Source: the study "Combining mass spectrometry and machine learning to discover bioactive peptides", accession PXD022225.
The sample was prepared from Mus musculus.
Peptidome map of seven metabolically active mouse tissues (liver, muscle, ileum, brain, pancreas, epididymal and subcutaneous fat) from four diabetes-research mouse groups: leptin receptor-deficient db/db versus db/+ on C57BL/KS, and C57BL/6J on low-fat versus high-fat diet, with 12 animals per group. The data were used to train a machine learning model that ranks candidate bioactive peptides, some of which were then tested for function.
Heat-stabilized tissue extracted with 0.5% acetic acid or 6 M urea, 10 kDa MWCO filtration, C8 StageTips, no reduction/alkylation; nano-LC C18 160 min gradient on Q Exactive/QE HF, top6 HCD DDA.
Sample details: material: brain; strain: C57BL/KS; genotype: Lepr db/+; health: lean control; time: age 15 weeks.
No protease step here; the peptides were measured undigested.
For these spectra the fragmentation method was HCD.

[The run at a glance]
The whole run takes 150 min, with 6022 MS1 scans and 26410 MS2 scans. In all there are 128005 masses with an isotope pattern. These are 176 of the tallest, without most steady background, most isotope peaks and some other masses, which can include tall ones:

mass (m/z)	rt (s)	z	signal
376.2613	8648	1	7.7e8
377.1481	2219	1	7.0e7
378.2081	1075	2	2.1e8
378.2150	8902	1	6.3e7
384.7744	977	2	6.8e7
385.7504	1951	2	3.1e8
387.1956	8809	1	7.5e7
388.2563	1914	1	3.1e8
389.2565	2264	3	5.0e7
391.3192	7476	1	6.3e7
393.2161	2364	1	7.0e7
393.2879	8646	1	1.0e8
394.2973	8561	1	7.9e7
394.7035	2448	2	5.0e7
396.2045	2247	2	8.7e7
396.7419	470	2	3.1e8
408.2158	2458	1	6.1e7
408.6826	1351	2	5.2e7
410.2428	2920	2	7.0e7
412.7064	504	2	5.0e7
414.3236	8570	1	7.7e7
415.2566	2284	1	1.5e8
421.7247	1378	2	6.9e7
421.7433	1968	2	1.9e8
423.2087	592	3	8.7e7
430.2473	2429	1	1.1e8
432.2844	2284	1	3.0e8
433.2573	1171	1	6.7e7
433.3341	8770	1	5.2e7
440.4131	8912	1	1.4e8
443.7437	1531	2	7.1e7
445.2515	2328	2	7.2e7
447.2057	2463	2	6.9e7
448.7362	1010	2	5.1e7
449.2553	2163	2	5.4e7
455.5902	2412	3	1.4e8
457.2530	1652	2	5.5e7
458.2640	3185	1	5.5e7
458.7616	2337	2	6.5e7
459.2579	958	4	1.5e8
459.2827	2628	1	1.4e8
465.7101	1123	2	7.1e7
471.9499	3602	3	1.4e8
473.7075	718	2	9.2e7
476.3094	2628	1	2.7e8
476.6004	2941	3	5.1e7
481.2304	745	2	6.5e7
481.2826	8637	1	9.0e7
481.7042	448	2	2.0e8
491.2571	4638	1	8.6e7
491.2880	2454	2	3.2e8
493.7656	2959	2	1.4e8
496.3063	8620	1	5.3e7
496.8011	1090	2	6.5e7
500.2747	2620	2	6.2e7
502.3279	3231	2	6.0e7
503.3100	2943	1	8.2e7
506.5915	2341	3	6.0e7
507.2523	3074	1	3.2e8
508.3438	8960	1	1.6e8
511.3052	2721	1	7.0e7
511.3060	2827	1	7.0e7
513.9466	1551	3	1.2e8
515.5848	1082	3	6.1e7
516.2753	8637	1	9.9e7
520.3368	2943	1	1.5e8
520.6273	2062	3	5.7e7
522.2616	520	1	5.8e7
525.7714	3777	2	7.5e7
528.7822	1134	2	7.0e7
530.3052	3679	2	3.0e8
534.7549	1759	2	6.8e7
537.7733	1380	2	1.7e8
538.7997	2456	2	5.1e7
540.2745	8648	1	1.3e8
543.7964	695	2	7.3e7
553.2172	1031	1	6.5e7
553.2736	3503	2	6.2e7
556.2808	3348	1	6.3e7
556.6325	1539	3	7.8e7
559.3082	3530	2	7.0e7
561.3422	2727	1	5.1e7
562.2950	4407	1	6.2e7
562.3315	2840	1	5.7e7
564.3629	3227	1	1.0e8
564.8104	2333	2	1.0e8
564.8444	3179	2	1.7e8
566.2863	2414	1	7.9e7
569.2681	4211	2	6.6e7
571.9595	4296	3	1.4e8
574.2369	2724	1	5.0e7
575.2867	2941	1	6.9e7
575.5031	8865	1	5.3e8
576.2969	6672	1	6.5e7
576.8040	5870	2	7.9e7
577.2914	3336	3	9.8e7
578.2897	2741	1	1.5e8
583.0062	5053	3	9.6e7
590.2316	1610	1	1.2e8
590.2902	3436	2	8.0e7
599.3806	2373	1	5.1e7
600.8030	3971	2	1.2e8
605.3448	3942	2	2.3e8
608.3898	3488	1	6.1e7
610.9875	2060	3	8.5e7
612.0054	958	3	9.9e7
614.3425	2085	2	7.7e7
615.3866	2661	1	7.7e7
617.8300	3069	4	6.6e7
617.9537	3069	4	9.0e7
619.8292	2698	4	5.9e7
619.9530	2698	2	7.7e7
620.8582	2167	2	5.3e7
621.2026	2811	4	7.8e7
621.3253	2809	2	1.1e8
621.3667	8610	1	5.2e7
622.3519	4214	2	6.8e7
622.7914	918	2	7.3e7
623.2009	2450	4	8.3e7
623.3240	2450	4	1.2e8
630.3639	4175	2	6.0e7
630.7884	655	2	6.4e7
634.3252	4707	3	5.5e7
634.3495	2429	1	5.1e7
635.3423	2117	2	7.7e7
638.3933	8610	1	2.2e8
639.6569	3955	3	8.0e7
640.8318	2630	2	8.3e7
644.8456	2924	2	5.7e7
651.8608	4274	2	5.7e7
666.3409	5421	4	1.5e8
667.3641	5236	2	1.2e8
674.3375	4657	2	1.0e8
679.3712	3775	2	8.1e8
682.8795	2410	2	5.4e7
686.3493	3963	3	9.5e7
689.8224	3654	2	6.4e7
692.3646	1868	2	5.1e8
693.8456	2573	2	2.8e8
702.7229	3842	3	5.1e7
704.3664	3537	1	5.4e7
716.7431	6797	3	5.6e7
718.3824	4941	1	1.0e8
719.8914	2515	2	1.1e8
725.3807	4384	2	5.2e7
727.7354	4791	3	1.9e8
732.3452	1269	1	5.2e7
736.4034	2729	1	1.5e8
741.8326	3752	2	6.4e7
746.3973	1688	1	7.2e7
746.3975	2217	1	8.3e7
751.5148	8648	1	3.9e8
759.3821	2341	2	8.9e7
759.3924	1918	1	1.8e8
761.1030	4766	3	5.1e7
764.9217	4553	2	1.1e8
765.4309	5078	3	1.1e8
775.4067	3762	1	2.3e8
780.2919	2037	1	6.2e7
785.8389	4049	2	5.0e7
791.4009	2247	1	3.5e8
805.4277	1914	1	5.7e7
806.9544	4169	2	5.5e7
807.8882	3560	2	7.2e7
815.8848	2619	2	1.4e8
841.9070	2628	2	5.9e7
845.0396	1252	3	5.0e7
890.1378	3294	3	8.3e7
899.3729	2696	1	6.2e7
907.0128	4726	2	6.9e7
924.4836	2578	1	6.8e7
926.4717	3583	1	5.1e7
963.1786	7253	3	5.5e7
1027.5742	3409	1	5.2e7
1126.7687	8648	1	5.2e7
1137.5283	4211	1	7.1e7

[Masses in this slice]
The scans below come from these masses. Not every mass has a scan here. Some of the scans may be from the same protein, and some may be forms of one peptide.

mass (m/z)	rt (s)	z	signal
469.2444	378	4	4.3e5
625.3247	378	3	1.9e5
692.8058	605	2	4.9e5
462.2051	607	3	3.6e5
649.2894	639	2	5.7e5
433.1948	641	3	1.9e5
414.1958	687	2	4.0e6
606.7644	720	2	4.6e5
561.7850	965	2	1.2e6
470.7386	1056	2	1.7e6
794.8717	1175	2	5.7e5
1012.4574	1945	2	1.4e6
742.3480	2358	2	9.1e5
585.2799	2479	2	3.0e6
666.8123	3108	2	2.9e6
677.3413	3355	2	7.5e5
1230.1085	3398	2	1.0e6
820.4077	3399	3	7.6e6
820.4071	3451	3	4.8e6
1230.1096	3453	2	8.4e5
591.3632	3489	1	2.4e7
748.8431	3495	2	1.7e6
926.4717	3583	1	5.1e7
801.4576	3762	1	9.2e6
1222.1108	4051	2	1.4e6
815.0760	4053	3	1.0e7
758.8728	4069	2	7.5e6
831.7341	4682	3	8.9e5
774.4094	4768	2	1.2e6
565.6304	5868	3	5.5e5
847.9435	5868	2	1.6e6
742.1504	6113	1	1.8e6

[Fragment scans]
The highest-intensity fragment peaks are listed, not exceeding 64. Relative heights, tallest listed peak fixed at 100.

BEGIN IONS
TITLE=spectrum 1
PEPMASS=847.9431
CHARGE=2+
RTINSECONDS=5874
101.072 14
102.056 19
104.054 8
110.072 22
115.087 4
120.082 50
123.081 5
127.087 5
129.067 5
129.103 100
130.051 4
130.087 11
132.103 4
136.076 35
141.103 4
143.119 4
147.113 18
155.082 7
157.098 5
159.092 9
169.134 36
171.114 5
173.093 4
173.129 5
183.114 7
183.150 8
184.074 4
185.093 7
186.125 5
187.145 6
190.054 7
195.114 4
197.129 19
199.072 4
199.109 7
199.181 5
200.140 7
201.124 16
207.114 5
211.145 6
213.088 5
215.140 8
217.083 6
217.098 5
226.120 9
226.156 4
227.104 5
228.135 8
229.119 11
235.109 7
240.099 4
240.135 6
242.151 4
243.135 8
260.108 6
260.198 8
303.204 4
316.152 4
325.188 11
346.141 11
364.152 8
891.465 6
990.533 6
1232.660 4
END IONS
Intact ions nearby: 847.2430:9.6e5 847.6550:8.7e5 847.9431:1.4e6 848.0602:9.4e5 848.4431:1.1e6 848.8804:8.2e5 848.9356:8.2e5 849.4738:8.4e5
Peak labels:
y(1)	147.11
y(3)	303.20
y(8)	891.47
y(9)	990.53
y(11)	1232.66
b(2)	235.11
b(3)	364.15
y(1)-H2O	129.10
y(1)-NH3	130.09
b(2)-H2O	217.10
b(3)-H2O	346.14
a(2)	207.11
int(SEV)	316.15
Q immonium	101.07
E immonium	102.06
M immonium	104.05
F immonium	120.08
Interpretation: FSEVELVQM[Oxidation]VVDGVK (99%)

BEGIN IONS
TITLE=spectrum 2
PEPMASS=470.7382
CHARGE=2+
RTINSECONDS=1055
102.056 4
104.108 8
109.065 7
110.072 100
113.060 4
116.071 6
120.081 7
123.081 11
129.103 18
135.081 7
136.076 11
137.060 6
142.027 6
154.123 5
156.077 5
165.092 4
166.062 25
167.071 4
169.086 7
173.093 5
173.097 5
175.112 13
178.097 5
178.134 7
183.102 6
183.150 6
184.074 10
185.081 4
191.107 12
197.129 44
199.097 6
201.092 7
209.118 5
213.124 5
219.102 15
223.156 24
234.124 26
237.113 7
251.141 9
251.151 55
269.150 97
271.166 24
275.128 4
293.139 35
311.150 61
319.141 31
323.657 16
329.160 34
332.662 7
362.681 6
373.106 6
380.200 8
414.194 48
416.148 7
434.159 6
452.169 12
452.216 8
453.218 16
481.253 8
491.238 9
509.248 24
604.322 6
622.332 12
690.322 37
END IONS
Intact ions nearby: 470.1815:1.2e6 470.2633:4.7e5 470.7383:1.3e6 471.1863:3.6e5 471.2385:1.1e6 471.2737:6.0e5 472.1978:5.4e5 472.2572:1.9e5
Peak labels:
y(2)	319.14
y(7)	690.32
y(8)++	414.19
b(2)	251.15
b(4)++	183.10
b(6)	509.25
b(7)	622.33
b(8)++	380.20
b(6)-H2O	491.24
b(7)-H2O	604.32
a(2)	223.16
a(6)	481.25
H immonium	110.07
Y immonium	136.08
Interpretation: LHGGGSLHY (95%)

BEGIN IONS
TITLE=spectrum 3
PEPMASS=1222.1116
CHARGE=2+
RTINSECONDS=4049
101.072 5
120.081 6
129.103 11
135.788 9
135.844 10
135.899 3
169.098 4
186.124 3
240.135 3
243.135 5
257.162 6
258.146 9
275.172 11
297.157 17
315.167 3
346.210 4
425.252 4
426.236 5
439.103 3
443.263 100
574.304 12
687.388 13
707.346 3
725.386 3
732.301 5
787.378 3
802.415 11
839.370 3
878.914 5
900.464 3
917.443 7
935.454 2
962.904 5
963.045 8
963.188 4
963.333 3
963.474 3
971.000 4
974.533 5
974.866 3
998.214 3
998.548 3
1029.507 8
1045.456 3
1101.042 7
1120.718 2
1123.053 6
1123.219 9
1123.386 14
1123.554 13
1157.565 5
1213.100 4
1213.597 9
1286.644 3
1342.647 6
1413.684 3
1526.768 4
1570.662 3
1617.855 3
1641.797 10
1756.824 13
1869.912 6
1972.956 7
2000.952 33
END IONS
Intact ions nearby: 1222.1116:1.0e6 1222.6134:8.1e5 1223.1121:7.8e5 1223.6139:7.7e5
Peak labels:
y(2)	275.17
y(3)	346.21
y(4)	443.26
y(5)	574.30
y(6)	687.39
y(7)	802.42
y(8)	917.44
y(12)	1286.64
y(17)++	971.00
y(19)++	1101.04
b(2)	243.14
b(6)	787.38
b(7)	900.46
b(8)	1029.51
b(9)	1157.57
b(11)	1342.65
b(12)	1413.68
b(12)++	707.35
b(13)	1526.77
b(14)	1641.80
b(15)	1756.82
b(15)++	878.91
b(16)	1869.91
b(16)++	935.45
b(17)	2000.95
y(1)-H2O	129.10
y(2)-H2O	257.16
y(2)-NH3	258.15
y(4)-H2O	425.25
y(4)-NH3	426.24
a(17)	1972.96
prec-H2O++	1213.10
prec-NH3++	1213.60
int(PA)	169.10
int(PAQ)	297.16
Q immonium	101.07
Interpretation: IEMEQRLEQGQAIDDLMPAQK (99%)

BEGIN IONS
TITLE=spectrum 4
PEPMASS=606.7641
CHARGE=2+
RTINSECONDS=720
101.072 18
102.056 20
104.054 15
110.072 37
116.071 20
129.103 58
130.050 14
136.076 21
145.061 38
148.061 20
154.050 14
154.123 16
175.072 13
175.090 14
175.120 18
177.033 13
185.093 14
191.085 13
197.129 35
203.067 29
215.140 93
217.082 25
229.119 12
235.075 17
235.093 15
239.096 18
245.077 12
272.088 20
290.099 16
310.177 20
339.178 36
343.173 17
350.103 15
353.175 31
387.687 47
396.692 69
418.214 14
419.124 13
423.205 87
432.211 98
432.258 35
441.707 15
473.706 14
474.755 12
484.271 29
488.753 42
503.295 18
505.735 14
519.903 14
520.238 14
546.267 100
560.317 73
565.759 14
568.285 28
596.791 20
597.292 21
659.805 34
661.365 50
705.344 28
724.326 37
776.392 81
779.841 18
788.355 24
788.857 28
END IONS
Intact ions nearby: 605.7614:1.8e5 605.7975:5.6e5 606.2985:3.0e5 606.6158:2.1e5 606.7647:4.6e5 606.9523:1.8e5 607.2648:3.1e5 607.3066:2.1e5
Peak labels:
y(1)	175.12
y(4)	432.26
y(5)	503.30
y(6)	560.32
y(7)	661.37
y(8)	776.39
y(10)++	505.74
b(2)	203.07
b(3)	290.10
b(3)-H2O	272.09
b(4)-H2O	419.12
a(2)	175.07
int(DSM[Oxidation])	350.10
M immonium	104.05
Interpretation: SDSM[Oxidation]DTGAGSIR (99%)

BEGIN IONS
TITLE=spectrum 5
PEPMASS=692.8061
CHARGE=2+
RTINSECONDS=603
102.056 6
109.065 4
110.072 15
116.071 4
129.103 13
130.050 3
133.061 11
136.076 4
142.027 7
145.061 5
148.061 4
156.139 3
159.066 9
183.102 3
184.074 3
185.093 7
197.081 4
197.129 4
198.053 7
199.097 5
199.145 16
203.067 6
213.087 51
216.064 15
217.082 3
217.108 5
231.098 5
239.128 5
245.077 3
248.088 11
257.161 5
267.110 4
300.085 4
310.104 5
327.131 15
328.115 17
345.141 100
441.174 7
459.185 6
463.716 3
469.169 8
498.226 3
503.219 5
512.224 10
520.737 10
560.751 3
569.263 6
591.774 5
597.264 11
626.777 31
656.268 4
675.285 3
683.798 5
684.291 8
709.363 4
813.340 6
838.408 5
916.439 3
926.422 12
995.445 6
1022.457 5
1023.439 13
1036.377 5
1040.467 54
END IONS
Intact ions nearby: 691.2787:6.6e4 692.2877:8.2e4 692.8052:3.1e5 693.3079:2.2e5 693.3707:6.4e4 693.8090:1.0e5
Peak labels:
y(1)	133.06
y(2)	248.09
y(3)	345.14
y(4)	459.19
y(8)	916.44
y(10)++	591.77
b(2)	203.07
b(4)	469.17
b(5)	597.26
b(7)	813.34
b(8)	926.42
b(8)++	463.72
b(9)	1040.47
b(9)++	520.74
b(10)++	569.26
b(11)++	626.78
y(3)-H2O	327.13
y(3)-NH3	328.12
y(4)-H2O	441.17
b(9)-H2O	1022.46
b(9)-NH3	1023.44
b(9)-NH3++	512.22
b(10)-NH3++	560.75
prec-H2O++	683.80
prec-NH3++	684.29
int(PD-CO)	185.09
int(PD)	213.09
int(TD)	217.08
int(DE)	245.08
int(EH)	267.11
E immonium	102.06
H immonium	110.07
Interpretation: SDEHKTDLNPDN (99%)

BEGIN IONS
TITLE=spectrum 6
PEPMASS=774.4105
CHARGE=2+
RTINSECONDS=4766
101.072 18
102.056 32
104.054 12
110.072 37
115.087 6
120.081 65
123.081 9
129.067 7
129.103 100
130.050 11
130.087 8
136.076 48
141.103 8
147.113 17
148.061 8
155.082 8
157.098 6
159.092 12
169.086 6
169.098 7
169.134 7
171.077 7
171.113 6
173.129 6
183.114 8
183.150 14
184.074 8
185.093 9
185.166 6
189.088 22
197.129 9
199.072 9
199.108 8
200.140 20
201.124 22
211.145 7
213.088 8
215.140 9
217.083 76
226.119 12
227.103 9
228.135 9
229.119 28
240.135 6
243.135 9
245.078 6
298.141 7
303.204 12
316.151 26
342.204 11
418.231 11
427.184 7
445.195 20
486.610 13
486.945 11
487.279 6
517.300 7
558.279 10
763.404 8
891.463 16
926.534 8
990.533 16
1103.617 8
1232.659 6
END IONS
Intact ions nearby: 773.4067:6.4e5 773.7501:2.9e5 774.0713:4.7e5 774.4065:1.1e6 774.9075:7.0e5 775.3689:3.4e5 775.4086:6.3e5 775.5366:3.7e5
Compared with scan 1, the neutral mass is about 147.07 Da lighter. Recurring here: that scan's y(1), y(3), y(8), y(9) and y(11). Shifted by that mass: scan 1's b(3) to 217.08 (b(2) here).
Peak labels:
y(1)	147.11
y(3)	303.20
y(4)	418.23
y(5)	517.30
y(7)	763.40
y(8)	891.46
y(9)	990.53
y(10)	1103.62
y(11)	1232.66
b(2)	217.08
b(3)	316.15
b(4)	445.20
b(5)	558.28
y(1)-H2O	129.10
y(1)-NH3	130.09
y(9)-CH4SO	926.53
b(2)-H2O	199.07
b(3)-H2O	298.14
b(4)-H2O	427.18
a(2)	189.09
int(VEL)	342.20
Q immonium	101.07
E immonium	102.06
M immonium	104.05
Interpretation: SEVELVQM[Oxidation]VVDGVK (99%)

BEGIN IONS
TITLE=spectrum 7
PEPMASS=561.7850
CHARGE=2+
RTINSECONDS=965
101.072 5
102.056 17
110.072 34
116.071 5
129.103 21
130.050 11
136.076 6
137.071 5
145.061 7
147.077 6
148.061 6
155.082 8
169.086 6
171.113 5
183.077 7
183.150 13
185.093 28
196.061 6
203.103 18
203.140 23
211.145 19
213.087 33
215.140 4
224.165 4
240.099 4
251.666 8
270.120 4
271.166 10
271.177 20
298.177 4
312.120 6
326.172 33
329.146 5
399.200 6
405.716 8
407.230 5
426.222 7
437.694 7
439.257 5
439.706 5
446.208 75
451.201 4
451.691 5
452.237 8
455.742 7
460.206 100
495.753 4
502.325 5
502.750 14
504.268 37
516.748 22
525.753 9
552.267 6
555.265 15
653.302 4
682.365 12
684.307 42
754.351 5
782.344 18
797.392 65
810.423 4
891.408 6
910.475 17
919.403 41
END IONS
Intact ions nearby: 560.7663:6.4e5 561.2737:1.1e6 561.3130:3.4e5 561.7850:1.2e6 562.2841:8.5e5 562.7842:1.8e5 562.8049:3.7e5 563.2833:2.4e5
Peak labels:
y(3)	270.12
y(4)	426.22
y(5)	555.27
y(6)	684.31
y(7)	797.39
y(7)++	399.20
y(8)	910.48
y(8)++	455.74
y(9)++	504.27
b(2)	213.09
b(3)	326.17
b(4)	439.26
b(8)++	495.75
a(2)	185.09
a(3)	298.18
E immonium	102.06
H immonium	110.07
Interpretation: DPIIEERHGG (99%)

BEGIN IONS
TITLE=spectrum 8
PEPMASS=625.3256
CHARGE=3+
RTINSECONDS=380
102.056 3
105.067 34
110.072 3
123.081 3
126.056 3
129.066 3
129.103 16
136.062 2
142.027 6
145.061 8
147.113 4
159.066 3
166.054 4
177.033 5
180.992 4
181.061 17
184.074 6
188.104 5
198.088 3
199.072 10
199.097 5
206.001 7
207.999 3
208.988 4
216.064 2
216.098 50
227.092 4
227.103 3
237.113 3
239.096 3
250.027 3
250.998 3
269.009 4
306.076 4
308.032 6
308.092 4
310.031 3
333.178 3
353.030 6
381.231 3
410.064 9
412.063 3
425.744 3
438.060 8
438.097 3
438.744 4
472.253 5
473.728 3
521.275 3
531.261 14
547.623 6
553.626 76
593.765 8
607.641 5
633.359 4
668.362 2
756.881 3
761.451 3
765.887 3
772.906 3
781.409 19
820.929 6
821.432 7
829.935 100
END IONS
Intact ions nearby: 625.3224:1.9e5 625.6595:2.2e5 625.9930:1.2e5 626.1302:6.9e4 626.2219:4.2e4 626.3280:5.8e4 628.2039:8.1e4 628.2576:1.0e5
Peak labels:
y(1)	147.11
y(3)	333.18
y(6)	633.36
y(7)	761.45
y(7)++	381.23
y(8)++	438.74
y(12)++	668.36
y(14)++	781.41
y(14)+++	521.28
y(15)++	829.94
y(15)+++	553.63
b(2)	216.10
y(1)-H2O	129.10
y(15)-H2O++	820.93
b(2)-H2O	198.09
b(2)-NH3	199.07
a(2)	188.10
int(PE)	227.10
E immonium	102.06
y(15)-H2O++ M+1	821.43
Interpretation: SQPPEKTTEDKATKGEK (99%)

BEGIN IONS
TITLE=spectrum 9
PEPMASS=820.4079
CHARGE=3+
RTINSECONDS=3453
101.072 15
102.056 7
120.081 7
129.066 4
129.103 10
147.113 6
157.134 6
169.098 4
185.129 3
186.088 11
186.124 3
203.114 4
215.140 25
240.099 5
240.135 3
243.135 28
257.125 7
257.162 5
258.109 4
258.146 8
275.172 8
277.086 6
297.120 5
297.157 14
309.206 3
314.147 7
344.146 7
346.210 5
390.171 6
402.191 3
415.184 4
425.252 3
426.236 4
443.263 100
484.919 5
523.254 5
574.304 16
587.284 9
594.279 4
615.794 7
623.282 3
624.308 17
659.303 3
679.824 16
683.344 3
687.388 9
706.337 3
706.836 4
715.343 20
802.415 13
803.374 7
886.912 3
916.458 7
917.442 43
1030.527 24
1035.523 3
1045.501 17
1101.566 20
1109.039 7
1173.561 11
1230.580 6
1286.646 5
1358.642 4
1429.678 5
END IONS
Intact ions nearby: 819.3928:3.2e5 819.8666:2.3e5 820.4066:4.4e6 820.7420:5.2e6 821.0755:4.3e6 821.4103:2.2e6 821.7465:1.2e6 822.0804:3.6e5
Compared with scan 3, the neutral mass is about 15.99 Da heavier. Shared peaks include scan 3's y(2), y(3), y(4), y(5), y(6), y(7), y(8) and y(12). Moved by the same mass: scan 3's b(6) to 803.37, b(7) to 916.46, b(8) to 1045.50, b(9) to 1173.56, b(11) to 1358.64.
Peak labels:
y(1)	147.11
y(2)	275.17
y(3)	346.21
y(4)	443.26
y(5)	574.30
y(6)	687.39
y(7)	802.42
y(8)	917.44
y(9)	1030.53
y(10)	1101.57
y(12)	1286.65
y(18)++	1035.52
y(19)++	1109.04
b(2)	243.14
b(3)	390.17
b(6)	803.37
b(6)++	402.19
b(7)	916.46
b(8)	1045.50
b(8)++	523.25
b(9)	1173.56
b(9)++	587.28
b(10)	1230.58
b(10)++	615.79
b(11)	1358.64
b(11)++	679.82
b(12)	1429.68
b(12)++	715.34
b(15)++	886.91
y(1)-H2O	129.10
y(2)-H2O	257.16
y(2)-NH3	258.15
y(4)-H2O	425.25
y(4)-NH3	426.24
b(12)-H2O++	706.34
b(12)-NH3++	706.84
a(2)	215.14
int(AI-CO)	157.13
int(PA)	169.10
int(AI)	185.13
int(QG)	186.09
int(EQ-H2O)	240.10
int(GQA)	257.13
int(EQ)	258.11
int(EM[Oxidation])	277.09
int(PAQ)	297.16
int(QGQ)	314.15
int(IDD)	344.15
int(AIDD)	415.18
Q immonium	101.07
E immonium	102.06
Interpretation: IEM[Oxidation]EQRLEQGQAIDDLMPAQK (99%)

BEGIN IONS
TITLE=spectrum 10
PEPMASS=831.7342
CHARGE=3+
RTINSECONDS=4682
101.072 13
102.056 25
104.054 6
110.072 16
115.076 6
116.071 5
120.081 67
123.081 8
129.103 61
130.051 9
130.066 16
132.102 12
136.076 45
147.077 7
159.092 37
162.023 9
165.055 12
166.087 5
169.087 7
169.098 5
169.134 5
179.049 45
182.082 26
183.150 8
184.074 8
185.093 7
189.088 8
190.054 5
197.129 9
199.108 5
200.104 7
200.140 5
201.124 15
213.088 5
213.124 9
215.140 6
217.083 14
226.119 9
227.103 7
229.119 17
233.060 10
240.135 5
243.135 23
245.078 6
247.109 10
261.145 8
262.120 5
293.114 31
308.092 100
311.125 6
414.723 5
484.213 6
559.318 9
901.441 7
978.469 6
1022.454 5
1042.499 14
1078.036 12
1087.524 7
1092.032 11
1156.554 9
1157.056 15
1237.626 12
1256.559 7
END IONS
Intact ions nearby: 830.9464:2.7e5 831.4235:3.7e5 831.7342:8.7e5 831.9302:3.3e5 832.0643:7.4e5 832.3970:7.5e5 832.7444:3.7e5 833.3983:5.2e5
Peak labels:
y(1)	182.08
y(2)	311.13
y(10)	1237.63
b(2)	217.08
b(9)	1022.45
b(11)	1256.56
b(17)++	978.47
b(18)++	1042.50
b(19)++	1092.03
b(20)++	1156.55
y(2)-H2O	293.11
a(2)	189.09
Q immonium	101.07
E immonium	102.06
F immonium	120.08
Y immonium	136.08
b(20)++ M+1	1157.06
Interpretation: SEYDRGVNTFSPEGRLFQVEY (90%)

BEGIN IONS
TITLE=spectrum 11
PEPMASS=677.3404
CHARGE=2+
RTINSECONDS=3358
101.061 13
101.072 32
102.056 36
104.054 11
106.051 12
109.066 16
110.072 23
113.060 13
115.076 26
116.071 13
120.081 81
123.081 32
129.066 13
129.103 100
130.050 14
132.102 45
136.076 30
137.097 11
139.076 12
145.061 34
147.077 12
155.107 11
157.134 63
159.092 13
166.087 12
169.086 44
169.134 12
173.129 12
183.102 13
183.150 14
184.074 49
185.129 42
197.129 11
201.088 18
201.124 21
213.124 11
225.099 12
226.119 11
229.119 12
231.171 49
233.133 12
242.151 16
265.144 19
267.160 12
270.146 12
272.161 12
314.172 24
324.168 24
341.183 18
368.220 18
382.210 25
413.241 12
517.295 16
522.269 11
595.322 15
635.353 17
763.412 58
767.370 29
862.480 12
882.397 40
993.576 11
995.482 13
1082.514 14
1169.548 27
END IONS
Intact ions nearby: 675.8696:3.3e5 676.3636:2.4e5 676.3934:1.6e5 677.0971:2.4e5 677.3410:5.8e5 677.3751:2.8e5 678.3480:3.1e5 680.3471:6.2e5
Peak labels:
y(5)	595.32
y(7)	767.37
y(8)	882.40
y(9)	995.48
y(10)	1082.51
y(11)	1169.55
b(2)	185.13
b(3)	272.16
b(4)-H2O	341.18
a(2)	157.13
Y immonium	136.08
Interpretation: ALSSLDGDLSGRY (99%)

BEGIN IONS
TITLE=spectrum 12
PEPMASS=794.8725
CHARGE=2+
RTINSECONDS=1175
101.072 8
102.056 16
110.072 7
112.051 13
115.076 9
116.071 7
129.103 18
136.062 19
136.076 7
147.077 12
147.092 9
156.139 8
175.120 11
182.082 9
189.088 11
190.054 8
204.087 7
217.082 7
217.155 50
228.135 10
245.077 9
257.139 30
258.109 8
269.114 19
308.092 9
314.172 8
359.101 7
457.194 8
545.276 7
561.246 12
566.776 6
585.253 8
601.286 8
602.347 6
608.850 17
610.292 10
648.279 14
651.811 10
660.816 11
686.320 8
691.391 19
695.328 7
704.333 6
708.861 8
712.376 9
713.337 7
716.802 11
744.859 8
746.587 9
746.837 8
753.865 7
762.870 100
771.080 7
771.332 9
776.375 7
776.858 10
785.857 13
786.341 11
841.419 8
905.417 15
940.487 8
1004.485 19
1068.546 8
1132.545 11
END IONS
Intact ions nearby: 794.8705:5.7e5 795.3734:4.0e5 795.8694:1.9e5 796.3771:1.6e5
Peak labels:
y(1)	182.08
y(2)	269.11
y(4)	457.19
y(5)	585.25
b(1)	190.05
b(4)	561.25
b(5)	648.28
b(6)	776.38
b(7)	905.42
b(8)	1004.49
b(9)	1132.55
b(9)++	566.78
b(10)++	610.29
b(11)++	660.82
b(12)++	704.33
b(6)-CH4SO	712.38
b(7)-CH4SO	841.42
b(8)-CH4SO	940.49
b(9)-CH4SO	1068.55
b(10)-H2O++	601.29
b(11)-H2O++	651.81
b(12)-H2O++	695.33
prec-CH4SO++	762.87
prec-H2O++	785.86
Q immonium	101.07
E immonium	102.06
Y immonium	136.08
Interpretation: [Acetyl]-M[Oxidation]RNTSKEVQSTSY (99%)

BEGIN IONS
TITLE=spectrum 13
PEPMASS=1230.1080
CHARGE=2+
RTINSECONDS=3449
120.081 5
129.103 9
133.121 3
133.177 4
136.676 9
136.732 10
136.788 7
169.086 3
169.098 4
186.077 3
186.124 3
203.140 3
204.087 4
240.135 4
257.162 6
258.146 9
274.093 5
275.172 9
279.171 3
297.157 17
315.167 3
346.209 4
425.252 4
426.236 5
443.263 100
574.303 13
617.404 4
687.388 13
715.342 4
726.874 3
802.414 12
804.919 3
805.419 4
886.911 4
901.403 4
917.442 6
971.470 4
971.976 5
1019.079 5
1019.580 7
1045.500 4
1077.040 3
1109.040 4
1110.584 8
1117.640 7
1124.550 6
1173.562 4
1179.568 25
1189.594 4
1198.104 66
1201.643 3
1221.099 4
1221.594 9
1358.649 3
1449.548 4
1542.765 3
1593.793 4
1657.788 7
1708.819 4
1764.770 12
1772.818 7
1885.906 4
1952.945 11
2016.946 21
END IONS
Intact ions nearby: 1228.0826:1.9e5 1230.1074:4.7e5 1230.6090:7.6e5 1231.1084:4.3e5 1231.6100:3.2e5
Same neutral mass as scan 9, in a different charge state and at about the same time. Shared peaks include scan 9's y(2), y(3), y(4), y(5), y(6), y(7), y(8) and y(19)++.
Peak labels:
y(2)	275.17
y(3)	346.21
y(4)	443.26
y(5)	574.30
y(6)	687.39
y(7)	802.41
y(8)	917.44
y(19)++	1109.04
b(8)	1045.50
b(9)	1173.56
b(11)	1358.65
b(12)++	715.34
b(13)	1542.77
b(14)	1657.79
b(15)	1772.82
b(15)++	886.91
b(16)	1885.91
b(17)	2016.95
y(1)-H2O	129.10
y(2)-H2O	257.16
y(2)-NH3	258.15
y(4)-H2O	425.25
y(4)-NH3	426.24
y(19)-CH4SO++	1077.04
b(14)-CH4SO	1593.79
b(15)-CH4SO	1708.82
b(17)-CH4SO	1952.95
prec-CH4SO++	1198.10
prec-H2O++	1221.10
prec-NH3++	1221.59
int(PA)	169.10
int(PAQ)	297.16
Interpretation: IEM[Oxidation]EQRLEQGQAIDDLMPAQK (99%)

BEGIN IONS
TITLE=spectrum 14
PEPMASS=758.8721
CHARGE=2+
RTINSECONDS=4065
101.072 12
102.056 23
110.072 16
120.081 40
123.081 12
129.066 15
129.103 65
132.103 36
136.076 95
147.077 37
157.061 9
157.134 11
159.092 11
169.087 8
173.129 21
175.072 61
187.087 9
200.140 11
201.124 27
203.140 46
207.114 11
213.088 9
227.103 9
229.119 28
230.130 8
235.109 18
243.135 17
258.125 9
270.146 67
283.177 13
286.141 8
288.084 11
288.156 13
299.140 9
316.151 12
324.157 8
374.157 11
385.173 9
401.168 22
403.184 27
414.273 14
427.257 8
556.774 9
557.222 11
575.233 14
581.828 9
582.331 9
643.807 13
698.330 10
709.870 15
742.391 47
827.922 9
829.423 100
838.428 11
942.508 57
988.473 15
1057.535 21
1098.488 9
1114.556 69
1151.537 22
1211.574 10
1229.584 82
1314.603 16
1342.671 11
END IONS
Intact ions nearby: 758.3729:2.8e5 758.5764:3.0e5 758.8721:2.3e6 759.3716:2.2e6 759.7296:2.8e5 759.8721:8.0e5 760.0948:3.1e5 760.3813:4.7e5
Peak labels:
y(1)	132.10
y(2)	203.14
y(6)	742.39
y(7)	829.42
y(8)	942.51
y(9)	1057.54
y(10)	1114.56
y(11)	1229.58
y(12)	1342.67
b(2)	175.07
b(3)	288.16
b(4)	403.18
b(6)	575.23
b(10)	988.47
b(11)	1151.54
b(12)	1314.60
y(11)-H2O	1211.57
b(2)-H2O	157.06
b(3)-H2O	270.15
b(4)-H2O	385.17
b(6)-H2O	557.22
a(2)	147.08
int(SL-CO)	173.13
int(SL)	201.12
int(YA-CO)	207.11
int(LD)	229.12
int(YA)	235.11
int(LDG)	286.14
int(DGD)	288.08
int(SLD)	316.15
int(LDGD)	401.17
Y immonium	136.08
Interpretation: SSLDGDLSGRYYAL (99%)

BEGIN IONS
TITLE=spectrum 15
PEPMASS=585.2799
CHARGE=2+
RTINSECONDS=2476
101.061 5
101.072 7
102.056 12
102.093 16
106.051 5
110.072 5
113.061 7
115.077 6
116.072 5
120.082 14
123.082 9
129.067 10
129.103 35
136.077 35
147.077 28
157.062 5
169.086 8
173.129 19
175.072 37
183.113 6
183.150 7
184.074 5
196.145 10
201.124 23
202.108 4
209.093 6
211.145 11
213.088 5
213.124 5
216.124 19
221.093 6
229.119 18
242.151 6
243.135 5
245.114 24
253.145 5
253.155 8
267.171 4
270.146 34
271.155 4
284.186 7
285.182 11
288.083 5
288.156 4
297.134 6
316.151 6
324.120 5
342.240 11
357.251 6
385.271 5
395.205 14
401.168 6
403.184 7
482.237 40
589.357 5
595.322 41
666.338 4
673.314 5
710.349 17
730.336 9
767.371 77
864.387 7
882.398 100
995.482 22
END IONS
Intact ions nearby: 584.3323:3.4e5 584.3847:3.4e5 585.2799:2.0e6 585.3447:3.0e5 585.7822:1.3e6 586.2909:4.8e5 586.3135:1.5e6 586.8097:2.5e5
Against scan 11, this peptide measures about 184.12 Da lighter. Shared peaks include that scan's y(5), y(7), y(8) and y(9).
Peak labels:
y(3)	395.21
y(4)	482.24
y(5)	595.32
y(6)	710.35
y(7)	767.37
y(8)	882.40
y(9)	995.48
b(2)	175.07
b(3)	288.16
b(4)	403.18
y(8)-H2O	864.39
b(2)-H2O	157.06
b(3)-H2O	270.15
a(2)	147.08
int(SL-CO)	173.13
int(SL-H2O)	183.11
int(SL)	201.12
int(LD)	229.12
int(DGD)	288.08
int(SLD)	316.15
int(LDGD)	401.17
Y immonium	136.08
Interpretation: SSLDGDLSGRY (99%)

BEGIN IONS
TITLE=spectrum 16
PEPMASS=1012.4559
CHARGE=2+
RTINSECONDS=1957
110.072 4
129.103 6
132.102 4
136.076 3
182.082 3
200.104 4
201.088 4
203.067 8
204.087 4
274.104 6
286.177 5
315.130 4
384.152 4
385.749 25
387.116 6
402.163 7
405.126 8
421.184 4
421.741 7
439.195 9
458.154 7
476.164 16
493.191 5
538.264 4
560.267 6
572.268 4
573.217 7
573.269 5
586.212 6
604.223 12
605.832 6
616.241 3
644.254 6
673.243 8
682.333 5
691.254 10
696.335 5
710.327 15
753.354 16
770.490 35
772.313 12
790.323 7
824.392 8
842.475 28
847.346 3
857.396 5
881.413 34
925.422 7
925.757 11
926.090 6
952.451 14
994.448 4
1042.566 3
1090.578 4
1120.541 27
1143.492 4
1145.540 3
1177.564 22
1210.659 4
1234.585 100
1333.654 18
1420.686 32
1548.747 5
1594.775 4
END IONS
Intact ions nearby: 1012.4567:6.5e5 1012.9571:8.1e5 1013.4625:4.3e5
Peak labels:
y(6)	696.34
y(7)	753.35
y(8)	824.39
y(9)	881.41
y(10)	952.45
y(12)	1120.54
y(13)	1177.56
y(14)	1234.59
y(15)	1333.65
y(16)	1420.69
y(17)	1548.75
b(2)	203.07
b(4)	405.13
b(5)	476.16
b(6)	604.22
b(7)	691.25
b(8)	790.32
b(9)	847.35
b(13)	1143.49
y(2)-H2O	201.09
b(4)-H2O	387.12
b(5)-H2O	458.15
b(6)-H2O	586.21
b(7)-H2O	673.24
b(8)-H2O	772.31
int(AQ)	200.10
int(SDA)	274.10
int(DAQ)	315.13
int(SDAQ)	402.16
Y immonium	136.08
Interpretation: SDSDAQSVGGPAAGAGGRYTEA (99%)

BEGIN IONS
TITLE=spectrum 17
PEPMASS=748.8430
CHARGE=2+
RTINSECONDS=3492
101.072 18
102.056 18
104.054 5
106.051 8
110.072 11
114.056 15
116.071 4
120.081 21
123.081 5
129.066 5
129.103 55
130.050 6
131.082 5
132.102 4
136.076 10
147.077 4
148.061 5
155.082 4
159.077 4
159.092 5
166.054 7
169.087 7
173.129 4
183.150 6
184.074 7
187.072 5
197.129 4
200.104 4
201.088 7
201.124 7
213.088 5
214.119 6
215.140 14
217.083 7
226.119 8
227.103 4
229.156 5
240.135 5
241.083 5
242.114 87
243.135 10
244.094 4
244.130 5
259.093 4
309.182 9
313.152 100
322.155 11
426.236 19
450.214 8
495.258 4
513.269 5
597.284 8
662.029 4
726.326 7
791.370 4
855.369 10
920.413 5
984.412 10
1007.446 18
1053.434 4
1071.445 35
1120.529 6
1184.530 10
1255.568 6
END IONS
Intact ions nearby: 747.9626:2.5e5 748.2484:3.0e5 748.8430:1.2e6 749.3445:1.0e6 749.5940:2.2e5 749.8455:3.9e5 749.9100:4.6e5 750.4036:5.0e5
Peak labels:
y(1)	166.05
y(2)	322.16
y(3)	450.21
y(4)	597.28
y(5)	726.33
y(6)	855.37
y(7)	984.41
y(8)	1071.45
y(9)	1184.53
y(10)	1255.57
b(1)	114.06
b(2)	242.11
b(3)	313.15
b(4)	426.24
b(5)	513.27
y(6)-CH4SO	791.37
y(7)-CH4SO	920.41
y(8)-CH4SO	1007.45
y(8)-H2O	1053.43
y(9)-CH4SO	1120.53
b(5)-H2O	495.26
a(2)	214.12
int(LS-CO)	173.13
int(QA)	200.10
int(LS)	201.12
int(SE)	217.08
int(EE-H2O)	241.08
int(EE)	259.09
Q immonium	101.07
E immonium	102.06
M immonium	104.05
F immonium	120.08
Interpretation: [Acetyl]-AQALSEEEFQRM[Oxidation] (99%)

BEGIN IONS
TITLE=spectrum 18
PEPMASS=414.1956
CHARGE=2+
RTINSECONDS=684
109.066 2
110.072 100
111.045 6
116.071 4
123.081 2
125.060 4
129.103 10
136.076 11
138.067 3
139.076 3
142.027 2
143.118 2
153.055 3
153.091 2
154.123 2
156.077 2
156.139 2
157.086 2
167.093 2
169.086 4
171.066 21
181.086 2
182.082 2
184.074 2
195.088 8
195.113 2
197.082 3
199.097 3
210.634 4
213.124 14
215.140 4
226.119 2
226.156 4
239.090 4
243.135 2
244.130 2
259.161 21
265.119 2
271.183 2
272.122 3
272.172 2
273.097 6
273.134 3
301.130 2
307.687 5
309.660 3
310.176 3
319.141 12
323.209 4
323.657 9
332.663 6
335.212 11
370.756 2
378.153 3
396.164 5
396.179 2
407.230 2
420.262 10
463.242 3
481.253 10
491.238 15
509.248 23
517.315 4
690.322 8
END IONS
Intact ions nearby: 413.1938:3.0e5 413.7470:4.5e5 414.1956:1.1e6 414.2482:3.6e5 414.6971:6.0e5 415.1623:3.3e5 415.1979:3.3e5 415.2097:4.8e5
Compared with scan 2, this peptide measures about 113.09 Da lighter. The peaks in common include scan 2's y(2) and y(7). Moved by the same mass, divided by the ion's charge: scan 2's b(6) to 396.16 (b(5) here), b(7) to 509.25 (b(6) here), b(8)++ to 323.66 (b(7)++ here).
Peak labels:
y(1)	182.08
y(2)	319.14
y(7)	690.32
b(2)	195.09
b(5)	396.16
b(6)	509.25
b(7)++	323.66
y(2)-H2O	301.13
b(5)-H2O	378.15
b(6)-H2O	491.24
a(2)	167.09
a(6)	481.25
H immonium	110.07
Y immonium	136.08
Interpretation: HGGGSLHY (99%)

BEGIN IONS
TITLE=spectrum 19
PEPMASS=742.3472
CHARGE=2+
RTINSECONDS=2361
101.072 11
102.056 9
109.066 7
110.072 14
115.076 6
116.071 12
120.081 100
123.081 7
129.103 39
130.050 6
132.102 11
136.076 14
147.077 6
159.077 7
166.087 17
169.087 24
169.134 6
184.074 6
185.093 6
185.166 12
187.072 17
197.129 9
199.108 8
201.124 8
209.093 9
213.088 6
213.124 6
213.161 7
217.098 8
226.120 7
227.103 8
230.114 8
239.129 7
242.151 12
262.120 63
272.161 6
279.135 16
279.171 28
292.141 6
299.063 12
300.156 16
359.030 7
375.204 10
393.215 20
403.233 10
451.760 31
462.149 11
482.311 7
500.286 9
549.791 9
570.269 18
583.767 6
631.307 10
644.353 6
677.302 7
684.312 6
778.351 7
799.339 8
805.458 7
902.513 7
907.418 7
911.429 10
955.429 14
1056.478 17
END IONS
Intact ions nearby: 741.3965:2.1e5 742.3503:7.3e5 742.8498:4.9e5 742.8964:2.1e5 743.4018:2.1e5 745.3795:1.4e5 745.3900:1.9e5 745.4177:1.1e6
Peak labels:
y(2)	279.14
y(5)	570.27
y(6)	684.31
y(7)	799.34
y(9)	955.43
y(10)	1056.48
b(2)	187.07
b(3)	300.16
y(11)-H2O++	583.77
a(2)	159.08
a(3)	272.16
Q immonium	101.07
H immonium	110.07
Y immonium	136.08
Interpretation: DAIQTGVDNPGHPY (99%)

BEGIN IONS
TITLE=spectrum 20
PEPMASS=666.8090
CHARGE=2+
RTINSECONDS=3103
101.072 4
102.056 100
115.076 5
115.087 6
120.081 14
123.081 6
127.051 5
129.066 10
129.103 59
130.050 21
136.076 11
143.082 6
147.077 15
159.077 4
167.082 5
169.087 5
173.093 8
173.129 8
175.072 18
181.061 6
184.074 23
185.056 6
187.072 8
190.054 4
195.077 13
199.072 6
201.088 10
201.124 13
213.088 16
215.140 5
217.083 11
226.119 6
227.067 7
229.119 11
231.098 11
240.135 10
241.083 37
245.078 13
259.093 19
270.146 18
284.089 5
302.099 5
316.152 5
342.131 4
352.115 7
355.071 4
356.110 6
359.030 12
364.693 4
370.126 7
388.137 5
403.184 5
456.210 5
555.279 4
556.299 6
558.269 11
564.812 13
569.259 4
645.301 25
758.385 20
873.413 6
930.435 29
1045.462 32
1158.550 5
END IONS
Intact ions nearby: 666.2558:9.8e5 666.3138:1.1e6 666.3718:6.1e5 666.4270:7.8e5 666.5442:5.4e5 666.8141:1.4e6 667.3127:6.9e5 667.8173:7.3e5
Compared with scan 15, the neutral mass is about 163.06 Da heavier. Recurring here: that scan's b(2) and b(4). Shifted by that mass: scan 15's y(3) to 558.27 (y(4) here), y(4) to 645.30 (y(5) here), y(5) to 758.39 (y(6) here), y(6) to 873.41 (y(7) here), y(7) to 930.44 (y(8) here).
Peak labels:
y(4)	558.27
y(5)	645.30
y(6)	758.39
y(7)	873.41
y(8)	930.44
y(9)	1045.46
y(10)	1158.55
b(2)	175.07
b(4)	403.18
b(3)-H2O	270.15
a(2)	147.08
int(SLD)	316.15
Y immonium	136.08
Interpretation: SSLDGDLSGRYY (99%)

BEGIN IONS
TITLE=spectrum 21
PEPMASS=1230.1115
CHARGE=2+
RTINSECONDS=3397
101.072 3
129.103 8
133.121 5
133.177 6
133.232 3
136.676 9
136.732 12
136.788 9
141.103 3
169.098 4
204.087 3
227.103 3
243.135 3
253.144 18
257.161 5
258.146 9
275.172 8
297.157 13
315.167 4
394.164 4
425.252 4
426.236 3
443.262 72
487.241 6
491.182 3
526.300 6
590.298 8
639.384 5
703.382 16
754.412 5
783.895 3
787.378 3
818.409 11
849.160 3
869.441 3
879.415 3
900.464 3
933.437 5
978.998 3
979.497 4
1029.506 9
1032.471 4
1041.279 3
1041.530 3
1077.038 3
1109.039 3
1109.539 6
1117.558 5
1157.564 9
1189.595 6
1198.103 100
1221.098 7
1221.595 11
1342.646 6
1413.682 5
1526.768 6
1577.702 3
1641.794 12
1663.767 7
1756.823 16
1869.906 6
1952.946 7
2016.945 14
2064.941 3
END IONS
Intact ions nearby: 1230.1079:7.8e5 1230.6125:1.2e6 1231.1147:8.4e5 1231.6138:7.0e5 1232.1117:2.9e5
The same neutral mass as scan 9, at another charge. A modification may sit on another residue here, which would move the fragments between the two sites. Recurring here: scan 9's b(2), y(2), y(4) and y(19)++.
Peak labels:
y(2)	275.17
y(4)	443.26
y(5)	590.30
y(6)	703.38
y(7)	818.41
y(8)	933.44
y(10)	1117.56
y(17)++	979.00
y(19)++	1109.04
b(2)	243.14
b(6)	787.38
b(7)	900.46
b(8)	1029.51
b(9)	1157.56
b(11)	1342.65
b(12)	1413.68
b(13)	1526.77
b(14)	1641.79
b(15)	1756.82
b(16)	1869.91
b(17)	2016.95
y(1)-H2O	129.10
y(2)-H2O	257.16
y(2)-NH3	258.15
y(4)-H2O	425.25
y(4)-NH3	426.24
y(5)-CH4SO	526.30
y(6)-CH4SO	639.38
y(7)-CH4SO	754.41
y(8)-CH4SO	869.44
y(19)-CH4SO++	1077.04
b(17)-CH4SO	1952.95
prec-CH4SO++	1198.10
prec-H2O++	1221.10
prec-NH3++	1221.60
int(PA-CO)	141.10
int(PA)	169.10
int(PAQ)	297.16
int(DDLM[Oxidation])	491.18
Q immonium	101.07
y(17)++ M+1	979.50
y(19)++ M+1	1109.54
Interpretation: IEMEQRLEQGQAIDDLM[Oxidation]PAQK (99%)

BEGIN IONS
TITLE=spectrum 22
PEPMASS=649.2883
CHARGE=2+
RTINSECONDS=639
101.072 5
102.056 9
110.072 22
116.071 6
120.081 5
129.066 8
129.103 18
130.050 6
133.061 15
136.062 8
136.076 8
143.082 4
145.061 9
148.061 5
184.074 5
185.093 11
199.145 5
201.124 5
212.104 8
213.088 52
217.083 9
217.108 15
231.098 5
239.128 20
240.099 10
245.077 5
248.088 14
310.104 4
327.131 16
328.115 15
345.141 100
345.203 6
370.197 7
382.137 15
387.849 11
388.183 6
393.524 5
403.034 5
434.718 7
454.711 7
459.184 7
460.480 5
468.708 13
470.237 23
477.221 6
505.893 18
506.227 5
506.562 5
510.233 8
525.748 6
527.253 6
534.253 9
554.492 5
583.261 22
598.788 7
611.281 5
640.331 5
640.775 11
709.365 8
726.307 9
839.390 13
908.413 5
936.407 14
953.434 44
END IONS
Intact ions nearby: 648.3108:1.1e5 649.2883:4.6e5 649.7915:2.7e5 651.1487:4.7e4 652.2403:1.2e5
Compared with scan 5, the neutral mass is about 87.04 Da lighter. Recurring here: that scan's y(1), y(2), y(3) and y(4). Shifted by that mass: that scan's b(4) to 382.14 (b(3) here), b(5) to 510.23 (b(4) here), b(7) to 726.31 (b(6) here), b(8) to 839.39 (b(7) here), b(9) to 953.43 (b(8) here).
Peak labels:
y(1)	133.06
y(2)	248.09
y(3)	345.14
y(4)	459.18
y(9)++	527.25
b(2)	245.08
b(3)	382.14
b(4)	510.23
b(5)	611.28
b(6)	726.31
b(7)	839.39
b(8)	953.43
b(8)++	477.22
b(9)++	525.75
b(10)++	583.26
y(3)-H2O	327.13
y(3)-NH3	328.12
b(8)-NH3	936.41
b(8)-NH3++	468.71
a(2)	217.08
prec-NH3++	640.78
int(PD-CO)	185.09
int(NP)	212.10
int(PD)	213.09
E immonium	102.06
H immonium	110.07
Interpretation: DEHKTDLNPDN (99%)

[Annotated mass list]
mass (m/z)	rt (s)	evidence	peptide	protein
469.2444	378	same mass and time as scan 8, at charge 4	SQPPEKTTEDKATKGEK	Nefh
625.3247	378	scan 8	SQPPEKTTEDKATKGEK	Nefh
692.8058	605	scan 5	SDEHKTDLNPDN	Ckb
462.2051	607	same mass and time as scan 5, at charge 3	SDEHKTDLNPDN	Ckb
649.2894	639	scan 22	DEHKTDLNPDN	Ckb
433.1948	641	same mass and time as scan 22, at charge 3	DEHKTDLNPDN	Ckb
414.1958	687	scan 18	HGGGSLHY	Nefh
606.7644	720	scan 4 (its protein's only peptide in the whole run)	SDSM[Oxidation]DTGAGSIR	Atp5if1 (rests on one peptide)
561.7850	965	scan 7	DPIIEERHGG	Ckb
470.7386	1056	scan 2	LHGGGSLHY	Nefh
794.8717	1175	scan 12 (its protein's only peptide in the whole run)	[Acetyl]-M[Oxidation]RNTSKEVQSTSY	Gm11992 (rests on one peptide)
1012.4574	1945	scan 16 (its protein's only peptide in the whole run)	SDSDAQSVGGPAAGAGGRYTEA	Aatk (rests on one peptide)
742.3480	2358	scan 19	DAIQTGVDNPGHPY	Ckb
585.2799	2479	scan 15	SSLDGDLSGRY	Ckb
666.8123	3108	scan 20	SSLDGDLSGRYY	Ckb
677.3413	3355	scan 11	ALSSLDGDLSGRY	Ckb
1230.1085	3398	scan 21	IEMEQRLEQGQAIDDLM[Oxidation]PAQK	Ckb
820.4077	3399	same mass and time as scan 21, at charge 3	IEMEQRLEQGQAIDDLM[Oxidation]PAQK	Ckb
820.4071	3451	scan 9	IEM[Oxidation]EQRLEQGQAIDDLMPAQK	Ckb
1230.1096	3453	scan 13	IEM[Oxidation]EQRLEQGQAIDDLMPAQK	Ckb
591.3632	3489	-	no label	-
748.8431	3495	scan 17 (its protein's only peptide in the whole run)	[Acetyl]-AQALSEEEFQRM[Oxidation]	Gripap1 (rests on one peptide)
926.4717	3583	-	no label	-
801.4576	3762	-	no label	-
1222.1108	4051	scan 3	IEMEQRLEQGQAIDDLMPAQK	Ckb
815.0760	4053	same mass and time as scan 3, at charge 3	IEMEQRLEQGQAIDDLMPAQK	Ckb
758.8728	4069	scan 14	SSLDGDLSGRYYAL	Ckb
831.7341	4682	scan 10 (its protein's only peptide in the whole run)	SEYDRGVNTFSPEGRLFQVEY	Psma5 (rests on one peptide)
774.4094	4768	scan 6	SEVELVQM[Oxidation]VVDGVK	Ckb
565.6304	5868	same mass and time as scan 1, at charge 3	FSEVELVQM[Oxidation]VVDGVK	Ckb
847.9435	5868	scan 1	FSEVELVQM[Oxidation]VVDGVK	Ckb
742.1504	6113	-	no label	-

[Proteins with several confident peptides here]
- Scans 1, 3, 5, 6, 7, 9, 11, 13, 14, 15, 19, 20, 21 and 22: 11 peptides of Creatine kinase B-type (Ckb, Q04447). These scans cover residues 55-68, 90-99, 103-114, 161-176, 344-358 and 361-381 of its 381 residues.
- Scans 2, 8 and 18: 3 peptides of Neurofilament heavy polypeptide (Nefh, P19246). These scans cover residues 18-26 and 1074-1090 of its 1090 residues.